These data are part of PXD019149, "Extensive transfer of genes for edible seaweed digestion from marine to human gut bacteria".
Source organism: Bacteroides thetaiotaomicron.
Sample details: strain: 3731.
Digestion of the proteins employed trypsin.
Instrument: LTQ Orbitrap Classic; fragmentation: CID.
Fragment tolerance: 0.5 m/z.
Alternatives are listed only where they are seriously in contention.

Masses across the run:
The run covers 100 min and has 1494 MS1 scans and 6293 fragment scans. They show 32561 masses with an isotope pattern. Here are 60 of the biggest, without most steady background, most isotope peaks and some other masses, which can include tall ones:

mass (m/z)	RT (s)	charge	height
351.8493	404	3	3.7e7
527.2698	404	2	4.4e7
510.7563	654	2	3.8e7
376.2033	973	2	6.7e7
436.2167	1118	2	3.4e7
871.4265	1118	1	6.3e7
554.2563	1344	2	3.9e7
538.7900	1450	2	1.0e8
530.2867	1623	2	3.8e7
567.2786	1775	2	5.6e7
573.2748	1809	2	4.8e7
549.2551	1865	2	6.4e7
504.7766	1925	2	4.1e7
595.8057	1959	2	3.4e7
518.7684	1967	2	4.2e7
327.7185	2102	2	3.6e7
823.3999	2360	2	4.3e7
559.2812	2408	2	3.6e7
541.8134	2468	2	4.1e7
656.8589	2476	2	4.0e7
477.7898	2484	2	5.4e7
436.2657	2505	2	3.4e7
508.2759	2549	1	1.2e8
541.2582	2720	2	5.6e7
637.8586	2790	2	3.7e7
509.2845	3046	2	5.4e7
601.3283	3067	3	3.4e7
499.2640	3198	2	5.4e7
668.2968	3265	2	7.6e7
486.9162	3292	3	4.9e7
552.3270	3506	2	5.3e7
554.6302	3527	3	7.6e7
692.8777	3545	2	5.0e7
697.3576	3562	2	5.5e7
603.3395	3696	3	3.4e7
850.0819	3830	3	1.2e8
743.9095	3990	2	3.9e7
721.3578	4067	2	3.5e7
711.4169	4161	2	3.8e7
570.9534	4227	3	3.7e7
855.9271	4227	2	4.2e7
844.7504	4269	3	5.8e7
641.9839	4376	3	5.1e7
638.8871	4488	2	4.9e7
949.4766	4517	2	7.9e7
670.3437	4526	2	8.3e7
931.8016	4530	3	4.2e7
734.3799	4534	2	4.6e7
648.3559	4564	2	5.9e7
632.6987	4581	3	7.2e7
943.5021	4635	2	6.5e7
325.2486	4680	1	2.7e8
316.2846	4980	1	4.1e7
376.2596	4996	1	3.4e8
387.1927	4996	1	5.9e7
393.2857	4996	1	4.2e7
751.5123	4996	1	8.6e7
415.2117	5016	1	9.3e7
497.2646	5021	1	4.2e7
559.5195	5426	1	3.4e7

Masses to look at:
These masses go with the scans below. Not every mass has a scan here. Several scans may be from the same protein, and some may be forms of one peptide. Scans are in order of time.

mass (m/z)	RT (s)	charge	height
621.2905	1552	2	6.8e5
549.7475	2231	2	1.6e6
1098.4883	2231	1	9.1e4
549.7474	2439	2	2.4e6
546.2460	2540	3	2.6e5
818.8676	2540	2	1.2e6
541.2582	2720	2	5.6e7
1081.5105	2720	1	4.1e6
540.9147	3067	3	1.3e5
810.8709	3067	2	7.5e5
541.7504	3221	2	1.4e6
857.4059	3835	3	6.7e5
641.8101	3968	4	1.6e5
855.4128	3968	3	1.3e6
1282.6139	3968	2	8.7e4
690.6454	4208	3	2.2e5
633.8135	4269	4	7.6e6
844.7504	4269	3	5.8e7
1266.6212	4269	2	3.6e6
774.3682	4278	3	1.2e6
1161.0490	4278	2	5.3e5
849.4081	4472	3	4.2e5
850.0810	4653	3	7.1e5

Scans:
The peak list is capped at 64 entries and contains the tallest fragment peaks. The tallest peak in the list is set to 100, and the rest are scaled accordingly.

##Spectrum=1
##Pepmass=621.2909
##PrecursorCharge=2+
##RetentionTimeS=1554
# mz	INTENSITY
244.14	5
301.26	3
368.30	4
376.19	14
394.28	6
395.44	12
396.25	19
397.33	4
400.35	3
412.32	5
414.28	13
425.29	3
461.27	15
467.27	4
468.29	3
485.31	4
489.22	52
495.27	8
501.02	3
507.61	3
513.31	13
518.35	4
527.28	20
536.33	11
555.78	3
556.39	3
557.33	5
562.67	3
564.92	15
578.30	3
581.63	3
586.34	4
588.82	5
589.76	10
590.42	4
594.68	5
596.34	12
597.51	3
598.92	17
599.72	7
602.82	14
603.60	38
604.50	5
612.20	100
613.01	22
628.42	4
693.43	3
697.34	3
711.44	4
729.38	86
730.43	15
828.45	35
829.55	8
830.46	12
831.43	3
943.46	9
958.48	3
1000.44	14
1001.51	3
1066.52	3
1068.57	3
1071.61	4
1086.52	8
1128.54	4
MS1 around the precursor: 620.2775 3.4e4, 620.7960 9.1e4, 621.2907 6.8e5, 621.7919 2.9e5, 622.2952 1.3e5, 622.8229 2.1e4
Identified fragments:
412.32,y3 +QQH
527.28,y4 +D
628.42,y5 +T
729.38,y6 +T
828.45,y7 +V
943.46,y8 +D
1000.44,y9 +G
1071.61,y10 +A
536.33,y10^2
1128.54,y11 +G
564.92,y11^2
414.28,b5
513.31,b6 +V
830.46,b9 +TTD
958.48,b10 +Q
1086.52,b11 +Q
394.28,y3-18
711.44,y6-18
396.25,b5-18
495.27,b6-18
596.34,b7-18
697.34,b8-18
1068.57,b11-18
485.31,a6
586.34,a7
612.20,precursor-18^2
397.33,b5-18 M+1
597.51,b7-18 M+1
730.43,y6 M+1
829.55,y7 M+1
831.43,b9 M+1
1001.51,y9 M+1
Best candidate: IGAGDVTTDQQH [99%]

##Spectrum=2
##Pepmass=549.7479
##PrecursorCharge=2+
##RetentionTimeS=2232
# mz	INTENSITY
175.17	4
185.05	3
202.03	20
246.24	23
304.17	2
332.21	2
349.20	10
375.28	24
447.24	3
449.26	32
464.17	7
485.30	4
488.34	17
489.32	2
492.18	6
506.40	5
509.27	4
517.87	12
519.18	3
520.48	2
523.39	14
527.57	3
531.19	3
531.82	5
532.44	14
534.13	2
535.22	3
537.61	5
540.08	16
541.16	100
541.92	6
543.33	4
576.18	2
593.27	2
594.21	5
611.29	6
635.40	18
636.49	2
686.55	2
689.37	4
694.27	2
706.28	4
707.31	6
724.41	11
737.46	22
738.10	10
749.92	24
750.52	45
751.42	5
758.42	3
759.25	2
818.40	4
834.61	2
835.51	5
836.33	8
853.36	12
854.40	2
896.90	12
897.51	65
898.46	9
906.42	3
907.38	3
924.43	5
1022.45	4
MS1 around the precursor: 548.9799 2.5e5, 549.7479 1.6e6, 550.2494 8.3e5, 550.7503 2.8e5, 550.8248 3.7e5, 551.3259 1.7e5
Identified fragments:
175.17,y1 +R
246.24,y2 +A
375.28,y3 +E
488.34,y4 +L
635.40,y5 +M(+15.99)
750.52,y6 +N(+0.98)
897.51,y7 +F
449.26,y7^2
506.40,y8^2 +N
202.03,b2 +SN
349.20,b3 +F
464.17,b4 +N(+0.98)
611.29,b5 +M(+15.99)
724.41,b6 +L
853.36,b7 +E
924.43,b8 +A
185.05,b2-17
332.21,b3-17
447.24,b4-17
593.27,b5-18
594.21,b5-17
706.28,b6-18
707.31,b6-17
835.51,b7-18
836.33,b7-17
906.42,b8-18
541.16,precursor-18^2
489.32,y4 M+1
636.49,y5 M+1
751.42,y6 M+1
854.40,b7 M+1
898.46,y7 M+1
Best candidate: SNFN(+0.98)M(+15.99)LEAR [99%]

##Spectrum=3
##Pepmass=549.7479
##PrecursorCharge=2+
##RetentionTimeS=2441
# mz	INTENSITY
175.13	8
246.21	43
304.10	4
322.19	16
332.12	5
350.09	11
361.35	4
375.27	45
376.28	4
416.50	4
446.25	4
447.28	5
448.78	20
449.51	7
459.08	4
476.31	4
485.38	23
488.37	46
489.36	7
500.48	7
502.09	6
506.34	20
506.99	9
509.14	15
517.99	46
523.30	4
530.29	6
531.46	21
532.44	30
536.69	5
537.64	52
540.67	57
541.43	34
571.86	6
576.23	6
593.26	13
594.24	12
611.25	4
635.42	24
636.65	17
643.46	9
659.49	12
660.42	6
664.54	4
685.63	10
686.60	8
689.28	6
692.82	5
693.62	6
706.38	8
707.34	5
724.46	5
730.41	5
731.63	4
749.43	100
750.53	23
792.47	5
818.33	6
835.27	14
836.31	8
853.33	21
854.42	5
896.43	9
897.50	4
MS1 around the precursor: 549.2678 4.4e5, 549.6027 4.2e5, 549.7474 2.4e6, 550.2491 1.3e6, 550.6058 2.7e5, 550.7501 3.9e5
The same precursor as scan 2, but 3 min later. A modification may sit on another residue here, which would move the fragments between the two sites. Recurring here: that scan's b6, b7, y2, y3, y4, y5, y7^2 and y8^2.
Identified fragments:
246.21,y2 +AR
375.27,y3 +E
488.37,y4 +L
635.42,y5 +M(+15.99)
749.43,y6 +N
896.43,y7 +F
448.78,y7^2
506.34,y8^2 +N(+0.98)
350.09,b3 +SN(+0.98)F
611.25,b5 +NM(+15.99)
724.46,b6 +L
853.33,b7 +E
332.12,b3-18
446.25,b4-18
447.28,b4-17
593.26,b5-18
706.38,b6-18
322.19,a3
540.67,precursor-18^2
376.28,y3 M+1
489.36,y4 M+1
750.53,y6 M+1
854.42,b7 M+1
897.50,y7 M+1
Best candidate: SN(+0.98)FNM(+15.99)LEAR [98%]

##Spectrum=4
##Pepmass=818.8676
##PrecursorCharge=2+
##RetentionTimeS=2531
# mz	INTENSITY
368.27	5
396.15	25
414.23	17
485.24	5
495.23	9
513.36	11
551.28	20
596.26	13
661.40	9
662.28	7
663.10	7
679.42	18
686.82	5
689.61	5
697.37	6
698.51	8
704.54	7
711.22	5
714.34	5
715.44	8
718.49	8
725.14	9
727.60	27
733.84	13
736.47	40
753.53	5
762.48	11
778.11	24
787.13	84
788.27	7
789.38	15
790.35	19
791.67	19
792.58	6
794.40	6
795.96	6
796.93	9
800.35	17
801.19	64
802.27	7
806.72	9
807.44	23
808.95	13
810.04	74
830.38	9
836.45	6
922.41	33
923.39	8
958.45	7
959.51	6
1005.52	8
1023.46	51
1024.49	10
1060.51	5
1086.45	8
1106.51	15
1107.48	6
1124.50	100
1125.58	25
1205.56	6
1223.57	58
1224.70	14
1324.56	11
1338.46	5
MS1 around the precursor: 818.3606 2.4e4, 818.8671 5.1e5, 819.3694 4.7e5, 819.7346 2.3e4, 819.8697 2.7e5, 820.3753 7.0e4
Relative to scan 1, the neutral mass is about 395.15 Da heavier. Shared peaks include scan 1's b6, b9, b10 and b11. Shifted by that mass: scan 1's y3 to 807.44 (y6 here), y4 to 922.41 (y7 here), y5 to 1023.46 (y8 here), y6 to 1124.50 (y9 here), y7 to 1223.57 (y10 here).
Identified fragments:
551.28,y4
679.42,y5 +Q
807.44,y6 +Q
922.41,y7 +D
1023.46,y8 +T
1124.50,y9 +T
1223.57,y10 +V
1338.46,y11 +D
733.84,y13^2 +AG
762.48,y14^2 +G
513.36,b6
715.44,b8 +TT
830.38,b9 +D
958.45,b10 +Q
1086.45,b11 +Q
1324.56,b13 +HT
736.47,b14^2 +M(+15.99)
789.38,y6-18
790.35,y6-17
1005.52,y8-18
1106.51,y9-18
495.23,b6-18
596.26,b7-18
697.37,b8-18
485.24,a6
396.15,y3-18 or b5-18
414.23,y3 or b5
810.04,precursor-18^2
923.39,y7 M+1
1024.49,y8 M+1
1125.58,y9 M+1
1224.70,y10 M+1
Best candidate: IGAGDVTTDQQHTM(+15.99)F [98%]

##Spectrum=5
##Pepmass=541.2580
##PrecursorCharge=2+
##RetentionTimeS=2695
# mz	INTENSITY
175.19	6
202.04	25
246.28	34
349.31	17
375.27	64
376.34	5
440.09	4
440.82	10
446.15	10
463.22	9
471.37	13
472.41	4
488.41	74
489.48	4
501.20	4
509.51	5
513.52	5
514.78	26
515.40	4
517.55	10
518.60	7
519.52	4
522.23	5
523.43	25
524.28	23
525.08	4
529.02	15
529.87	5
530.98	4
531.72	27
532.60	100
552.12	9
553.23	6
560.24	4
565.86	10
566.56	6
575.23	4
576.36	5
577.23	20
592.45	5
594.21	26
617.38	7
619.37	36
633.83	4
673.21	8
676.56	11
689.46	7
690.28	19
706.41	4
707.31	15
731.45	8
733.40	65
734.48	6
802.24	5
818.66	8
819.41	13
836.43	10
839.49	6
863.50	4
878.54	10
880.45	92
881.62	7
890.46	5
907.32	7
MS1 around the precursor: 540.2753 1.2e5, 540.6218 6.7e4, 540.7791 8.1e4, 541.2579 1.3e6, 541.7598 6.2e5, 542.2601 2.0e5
Against scan 2, this peptide measures about 16.98 Da lighter. Shared peaks include scan 2's b2, b3, y1, y2, y3 and y4. Shifted by that mass: scan 2's b5 to 594.21, b6 to 707.31, b7 to 836.43, b8 to 907.32, y6 to 733.40.
Identified fragments:
175.19,y1 +R
246.28,y2 +A
375.27,y3 +E
488.41,y4 +L
619.37,y5 +M
733.40,y6 +N
880.45,y7 +F
440.82,y7^2
202.04,b2 +SN
349.31,b3 +F
463.22,b4 +N
594.21,b5 +M
707.31,b6 +L
836.43,b7 +E
907.32,b8 +A
471.37,y4-17
863.50,y7-17
446.15,b4-17
576.36,b5-18
577.23,b5-17
690.28,b6-17
819.41,b7-17
890.46,b8-17
532.60,precursor-18^2
376.34,y3 M+1
472.41,y4-17 M+1
489.48,y4 M+1
734.48,y6 M+1
881.62,y7 M+1
Best candidate: SNFNMLEAR [99%]

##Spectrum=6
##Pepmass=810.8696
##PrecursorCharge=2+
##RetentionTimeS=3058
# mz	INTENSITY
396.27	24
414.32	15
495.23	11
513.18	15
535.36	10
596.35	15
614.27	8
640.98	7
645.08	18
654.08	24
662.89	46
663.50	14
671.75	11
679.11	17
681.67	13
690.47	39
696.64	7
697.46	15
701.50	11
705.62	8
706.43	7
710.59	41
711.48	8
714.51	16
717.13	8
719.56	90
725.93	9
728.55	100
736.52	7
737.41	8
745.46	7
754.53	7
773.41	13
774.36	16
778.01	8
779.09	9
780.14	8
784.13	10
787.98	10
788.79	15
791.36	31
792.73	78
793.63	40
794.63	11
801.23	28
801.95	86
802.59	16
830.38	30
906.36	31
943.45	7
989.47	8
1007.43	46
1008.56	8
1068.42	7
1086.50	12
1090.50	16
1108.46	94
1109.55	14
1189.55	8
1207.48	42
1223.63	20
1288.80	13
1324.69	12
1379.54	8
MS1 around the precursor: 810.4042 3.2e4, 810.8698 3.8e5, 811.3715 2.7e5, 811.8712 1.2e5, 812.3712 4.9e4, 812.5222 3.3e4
Relative to scan 4, this peptide measures about 16.00 Da lighter. Shared peaks include scan 4's b6, b9, b11 and b13. Moved by the same mass, divided by the ion's charge: scan 4's b14^2 to 728.55, y4 to 535.36, y6 to 791.36, y7 to 906.36, y8 to 1007.43.
Identified fragments:
535.36,y4
791.36,y6 +QQ
906.36,y7 +D
1007.43,y8 +T
1108.46,y9 +T
1207.48,y10 +V
1379.54,y12 +GD
690.47,y12^2
725.93,y13^2 +A
754.53,y14^2 +G
414.32,b5
513.18,b6 +V
614.27,b7 +T
830.38,b9 +TD
1086.50,b11 +QQ
1223.63,b12 +H
1324.69,b13 +T
662.89,b13^2
728.55,b14^2 +M
773.41,y6-18
774.36,y6-17
989.47,y8-18
1189.55,y10-18
745.46,y14-18^2
396.27,b5-18
495.23,b6-18
596.35,b7-18
1068.42,b11-18
801.95,precursor-18^2
1008.56,y8 M+1
1109.55,y9 M+1
Best candidate: IGAGDVTTDQQHTMF [99%]

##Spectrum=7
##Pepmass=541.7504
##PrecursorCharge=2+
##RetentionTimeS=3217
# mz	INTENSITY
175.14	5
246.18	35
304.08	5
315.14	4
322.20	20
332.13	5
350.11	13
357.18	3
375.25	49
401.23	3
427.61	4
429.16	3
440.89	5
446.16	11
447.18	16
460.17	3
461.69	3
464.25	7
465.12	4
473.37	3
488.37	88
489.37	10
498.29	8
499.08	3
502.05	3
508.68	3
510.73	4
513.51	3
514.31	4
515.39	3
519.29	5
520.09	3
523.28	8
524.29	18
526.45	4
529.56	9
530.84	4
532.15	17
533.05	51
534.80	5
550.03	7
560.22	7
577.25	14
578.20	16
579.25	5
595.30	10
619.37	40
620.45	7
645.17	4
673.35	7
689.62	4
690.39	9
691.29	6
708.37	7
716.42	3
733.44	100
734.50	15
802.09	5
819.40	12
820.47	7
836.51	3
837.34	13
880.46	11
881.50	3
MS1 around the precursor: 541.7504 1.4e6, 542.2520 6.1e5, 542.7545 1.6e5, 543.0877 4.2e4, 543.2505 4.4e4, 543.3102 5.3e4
Compared with scan 5, the neutral mass is about 0.98 Da heavier. Shared peaks include scan 5's y2, y3, y4, y5, y6 and y7.
Identified fragments:
246.18,y2 +AR
375.25,y3 +E
488.37,y4 +L
619.37,y5 +M
733.44,y6 +N
880.46,y7 +F
498.29,y8^2 +N(+0.98)
350.11,b3 +SN(+0.98)F
464.25,b4 +N
595.30,b5 +M
708.37,b6 +L
837.34,b7 +E
716.42,y6-17
332.13,b3-18
446.16,b4-18
447.18,b4-17
577.25,b5-18
578.20,b5-17
690.39,b6-18
819.40,b7-18
322.20,a3
533.05,precursor-18^2
489.37,y4 M+1
579.25,b5-17 M+1
620.45,y5 M+1
734.50,y6 M+1
881.50,y7 M+1
Best candidate: SN(+0.98)FNMLEAR [99%]

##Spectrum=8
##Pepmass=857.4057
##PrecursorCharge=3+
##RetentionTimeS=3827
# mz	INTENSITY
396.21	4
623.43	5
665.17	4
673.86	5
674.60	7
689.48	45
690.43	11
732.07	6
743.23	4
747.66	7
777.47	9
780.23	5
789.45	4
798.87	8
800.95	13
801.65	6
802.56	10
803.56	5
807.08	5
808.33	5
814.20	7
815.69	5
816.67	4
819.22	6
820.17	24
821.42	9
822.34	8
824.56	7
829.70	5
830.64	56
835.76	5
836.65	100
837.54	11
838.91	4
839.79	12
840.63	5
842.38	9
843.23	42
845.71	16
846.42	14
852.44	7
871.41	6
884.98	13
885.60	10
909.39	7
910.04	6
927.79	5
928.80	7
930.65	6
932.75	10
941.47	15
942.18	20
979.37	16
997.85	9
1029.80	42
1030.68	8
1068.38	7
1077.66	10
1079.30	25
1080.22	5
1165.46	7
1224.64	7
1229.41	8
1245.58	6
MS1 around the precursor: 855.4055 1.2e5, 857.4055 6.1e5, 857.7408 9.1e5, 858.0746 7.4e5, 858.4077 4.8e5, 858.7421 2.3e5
Identified fragments: nothing assigned
Best candidate: unidentified

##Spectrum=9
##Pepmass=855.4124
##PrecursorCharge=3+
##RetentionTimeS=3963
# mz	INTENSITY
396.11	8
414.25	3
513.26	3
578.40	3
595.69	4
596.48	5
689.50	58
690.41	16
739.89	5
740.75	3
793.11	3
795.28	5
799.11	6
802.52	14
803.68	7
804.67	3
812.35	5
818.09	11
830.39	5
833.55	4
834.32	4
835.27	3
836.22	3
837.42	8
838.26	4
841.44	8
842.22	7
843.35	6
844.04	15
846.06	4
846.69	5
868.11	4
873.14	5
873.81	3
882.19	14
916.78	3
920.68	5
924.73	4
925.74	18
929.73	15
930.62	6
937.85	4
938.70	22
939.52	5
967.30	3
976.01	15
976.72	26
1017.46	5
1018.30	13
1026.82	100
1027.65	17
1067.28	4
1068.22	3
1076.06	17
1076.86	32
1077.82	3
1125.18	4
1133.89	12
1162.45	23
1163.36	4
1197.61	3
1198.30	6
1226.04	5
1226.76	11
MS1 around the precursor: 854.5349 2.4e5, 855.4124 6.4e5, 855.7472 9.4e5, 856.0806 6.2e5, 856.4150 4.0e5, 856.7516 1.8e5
Against scan 6, the neutral mass is about 943.49 Da heavier. Recurring here: scan 6's b5, b6 and b9. Shifted by that mass, divided by the ion's charge: scan 6's y12^2 to 1162.45 (y21^2 here), y13^2 to 1197.61 (y22^2 here), y14^2 to 1226.04 (y23^2 here).
Identified fragments:
689.50,y7
802.52,y8 +L
739.89,y13^2
868.11,y15^2 +QQ
925.74,y16^2 +D
976.01,y17^2 +T
1026.82,y18^2 +T
1076.06,y19^2 +V
1133.89,y20^2 +D
1162.45,y21^2 +G
1197.61,y22^2 +A
1226.04,y23^2 +G
414.25,b5
513.26,b6 +V
830.39,b9 +TTD
882.19,b16^2
938.70,b17^2 +L
818.09,b15^2 or y23^3
690.41,y7 M+1
803.68,y8 M+1
Best candidate: IGAGDVTTDQQHTM(+31.99)FQLPFGAAAR [85%] or anything else [15%]

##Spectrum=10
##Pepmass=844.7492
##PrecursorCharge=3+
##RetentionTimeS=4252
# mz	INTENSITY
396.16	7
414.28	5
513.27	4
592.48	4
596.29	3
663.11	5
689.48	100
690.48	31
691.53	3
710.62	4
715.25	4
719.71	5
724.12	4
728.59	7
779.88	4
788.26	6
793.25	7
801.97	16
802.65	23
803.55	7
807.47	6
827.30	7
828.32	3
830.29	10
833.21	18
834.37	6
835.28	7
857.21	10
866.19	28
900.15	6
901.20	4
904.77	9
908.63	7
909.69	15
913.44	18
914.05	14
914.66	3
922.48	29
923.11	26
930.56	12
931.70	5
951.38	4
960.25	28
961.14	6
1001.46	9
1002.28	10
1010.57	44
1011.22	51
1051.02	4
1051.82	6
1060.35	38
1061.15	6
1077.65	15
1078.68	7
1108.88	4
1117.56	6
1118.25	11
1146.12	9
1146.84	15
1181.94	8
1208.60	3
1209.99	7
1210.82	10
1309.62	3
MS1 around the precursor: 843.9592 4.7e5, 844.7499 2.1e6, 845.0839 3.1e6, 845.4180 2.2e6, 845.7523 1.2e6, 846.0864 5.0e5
Compared with scan 9, this peptide measures about 31.99 Da lighter. Shared peaks include scan 9's b5, b6, b9, y7 and y8. Moved by the same mass, divided by the ion's charge: scan 9's b16^2 to 866.19, b17^2 to 922.48, y13^2 to 724.12, y16^2 to 909.69, y17^2 to 960.25.
Identified fragments:
592.48,y6
689.48,y7 +P
802.65,y8 +L
930.56,y9 +Q
1077.65,y10 +F
1208.60,y11 +M
1309.62,y12 +T
724.12,y13^2 +H
909.69,y16^2 +DQQ
960.25,y17^2 +T
1010.57,y18^2 +T
1060.35,y19^2 +V
1117.56,y20^2 +D
1146.12,y21^2 +G
1181.94,y22^2 +A
414.28,b5
513.27,b6 +V
830.29,b9 +TTD
663.11,b13^2
728.59,b14^2 +M
801.97,b15^2 +F
866.19,b16^2 +Q
922.48,b17^2 +L
396.16,b5-18
857.21,b16-18^2
913.44,b17-18^2 or y9-17
690.48,y7 M+1
803.55,y8 M+1
931.70,y9 M+1
1078.68,y10 M+1
Best candidate: IGAGDVTTDQQHTMFQLPFGAAAR [99%]

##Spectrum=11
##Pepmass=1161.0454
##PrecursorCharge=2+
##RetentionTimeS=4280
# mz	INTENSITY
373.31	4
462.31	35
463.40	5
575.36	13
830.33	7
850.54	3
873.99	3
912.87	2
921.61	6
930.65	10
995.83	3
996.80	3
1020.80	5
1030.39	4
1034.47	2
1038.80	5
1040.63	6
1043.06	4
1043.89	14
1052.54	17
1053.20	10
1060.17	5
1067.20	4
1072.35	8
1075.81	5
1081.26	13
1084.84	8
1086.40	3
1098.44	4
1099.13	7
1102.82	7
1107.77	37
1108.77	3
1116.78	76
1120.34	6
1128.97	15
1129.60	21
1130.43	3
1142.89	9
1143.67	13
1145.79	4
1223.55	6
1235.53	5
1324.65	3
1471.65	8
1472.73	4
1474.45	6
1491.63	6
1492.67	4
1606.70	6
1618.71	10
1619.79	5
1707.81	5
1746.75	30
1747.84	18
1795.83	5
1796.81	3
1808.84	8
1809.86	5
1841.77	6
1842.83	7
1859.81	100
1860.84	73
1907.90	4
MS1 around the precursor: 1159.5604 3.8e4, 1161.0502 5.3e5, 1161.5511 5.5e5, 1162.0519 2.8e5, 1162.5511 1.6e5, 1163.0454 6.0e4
Compared with scan 4, the neutral mass is about 684.36 Da heavier. Recurring here: that scan's b9, b11 and b13. Shifted by that mass: scan 4's y4 to 1235.53 (y11 here), y6 to 1491.63 (y13 here), y7 to 1606.70 (y14 here), y8 to 1707.81 (y15 here), y9 to 1808.84 (y16 here).
Identified fragments:
462.31,y5
575.36,y6 +L
850.54,y8 +FQ
1098.44,y10 +TM(+15.99)
1235.53,y11 +H
1491.63,y13 +QQ
1606.70,y14 +D
1707.81,y15 +T
1808.84,y16 +T
1907.90,y17 +V
1040.63,y19^2 +GD
830.33,b9
1086.40,b11 +QQ
1223.55,b12 +H
1324.65,b13 +T
1471.65,b14 +M(+15.99)
1618.71,b15 +F
1746.75,b16 +Q
1859.81,b17 +L
930.65,b17^2
1052.54,b19^2 +PF
1081.26,b20^2 +G
1116.78,b21^2 +A
1841.77,b17-18
1107.77,b21-18^2
463.40,y5 M+1
1472.73,b14 M+1
1492.67,y13 M+1
1619.79,b15 M+1
1747.84,b16 M+1
1809.86,y16 M+1
1860.84,b17 M+1
Best candidate: IGAGDVTTDQQHTM(+15.99)FQLPFGAA [99%]

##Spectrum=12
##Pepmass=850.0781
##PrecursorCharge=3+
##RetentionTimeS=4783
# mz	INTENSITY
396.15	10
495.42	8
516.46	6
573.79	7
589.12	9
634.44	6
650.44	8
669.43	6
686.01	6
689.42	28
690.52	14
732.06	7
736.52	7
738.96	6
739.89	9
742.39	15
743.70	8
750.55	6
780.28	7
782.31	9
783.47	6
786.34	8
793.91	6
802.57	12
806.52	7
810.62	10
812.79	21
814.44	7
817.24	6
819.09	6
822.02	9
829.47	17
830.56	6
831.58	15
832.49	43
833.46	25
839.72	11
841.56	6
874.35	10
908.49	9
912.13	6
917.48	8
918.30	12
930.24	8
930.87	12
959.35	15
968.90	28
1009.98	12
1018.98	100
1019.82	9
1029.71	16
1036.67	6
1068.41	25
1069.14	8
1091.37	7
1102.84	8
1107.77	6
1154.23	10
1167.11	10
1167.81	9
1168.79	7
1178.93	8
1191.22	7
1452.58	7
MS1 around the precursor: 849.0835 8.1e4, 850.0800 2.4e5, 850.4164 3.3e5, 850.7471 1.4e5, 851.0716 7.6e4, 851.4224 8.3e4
Compared with scan 10, this peptide measures about 15.99 Da heavier. The peaks in common include that scan's y7 and y8. Moved by the same mass, divided by the ion's charge: that scan's b14^2 to 736.52, b16^2 to 874.35, y13^2 to 732.06, y16^2 to 917.48, y18^2 to 1018.98.
Identified fragments:
689.42,y7
802.57,y8 +L
732.06,y13^2
917.48,y16^2 +DQQ
1018.98,y18^2 +TT
1068.41,y19^2 +V
1154.23,y21^2 +GD
812.79,y23^3 +GA
736.52,b14^2
874.35,b16^2 +FQ
908.49,y16-18^2
396.15,b5-18
495.42,b6-18
1107.77,b21-18^2
1178.93,b23-18^2
930.87,b17^2 or y9
690.52,y7 M+1
Best candidate: IGAGDVTTDQQHTM(+15.99)FQLPFGAAAR [90%]

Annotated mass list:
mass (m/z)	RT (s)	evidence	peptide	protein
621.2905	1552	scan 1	IGAGDVTTDQQH	Porin family protein (A0A0P0FET4)
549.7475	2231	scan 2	SNFN(+0.98)M(+15.99)LEAR	Porin family protein (A0A0P0FET4)
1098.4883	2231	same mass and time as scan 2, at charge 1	SNFN(+0.98)M(+15.99)LEAR	Porin family protein (A0A0P0FET4)
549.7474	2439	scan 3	SN(+0.98)FNM(+15.99)LEAR	Porin family protein (A0A0P0FET4)
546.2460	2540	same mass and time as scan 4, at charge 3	IGAGDVTTDQQHTM(+15.99)F	Porin family protein (A0A0P0FET4)
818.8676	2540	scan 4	IGAGDVTTDQQHTM(+15.99)F	Porin family protein (A0A0P0FET4)
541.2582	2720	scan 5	SNFNMLEAR	Porin family protein (A0A0P0FET4)
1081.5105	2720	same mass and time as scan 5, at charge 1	SNFNMLEAR	Porin family protein (A0A0P0FET4)
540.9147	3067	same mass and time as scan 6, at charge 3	IGAGDVTTDQQHTMF	Porin family protein (A0A0P0FET4)
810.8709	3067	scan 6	IGAGDVTTDQQHTMF	Porin family protein (A0A0P0FET4)
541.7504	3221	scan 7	SN(+0.98)FNMLEAR	Porin family protein (A0A0P0FET4)
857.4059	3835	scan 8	not assigned	-
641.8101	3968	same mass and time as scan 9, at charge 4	IGAGDVTTDQQHTM(+31.99)FQLPFGAAAR	Porin family protein (A0A0P0FET4)
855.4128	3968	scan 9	IGAGDVTTDQQHTM(+31.99)FQLPFGAAAR	Porin family protein (A0A0P0FET4)
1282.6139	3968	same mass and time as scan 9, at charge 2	IGAGDVTTDQQHTM(+31.99)FQLPFGAAAR	Porin family protein (A0A0P0FET4)
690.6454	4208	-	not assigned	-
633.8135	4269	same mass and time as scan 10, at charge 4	IGAGDVTTDQQHTMFQLPFGAAAR	Porin family protein (A0A0P0FET4)
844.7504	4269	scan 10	IGAGDVTTDQQHTMFQLPFGAAAR	Porin family protein (A0A0P0FET4)
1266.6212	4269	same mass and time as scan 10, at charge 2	IGAGDVTTDQQHTMFQLPFGAAAR	Porin family protein (A0A0P0FET4)
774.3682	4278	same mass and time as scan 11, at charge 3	IGAGDVTTDQQHTM(+15.99)FQLPFGAA	Porin family protein (A0A0P0FET4)
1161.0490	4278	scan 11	IGAGDVTTDQQHTM(+15.99)FQLPFGAA	Porin family protein (A0A0P0FET4)
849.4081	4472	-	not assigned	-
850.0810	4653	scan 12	IGAGDVTTDQQHTM(+15.99)FQLPFGAAAR	Porin family protein (A0A0P0FET4)

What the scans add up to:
- Scans 1, 2, 3, 4, 5, 6, 7, 9, 10, 11 and 12: 5 peptides of Porin family protein (DW011_12395, A0A0P0FET4). These scans cover residues 92-115 and 141-149 of its 208 residues.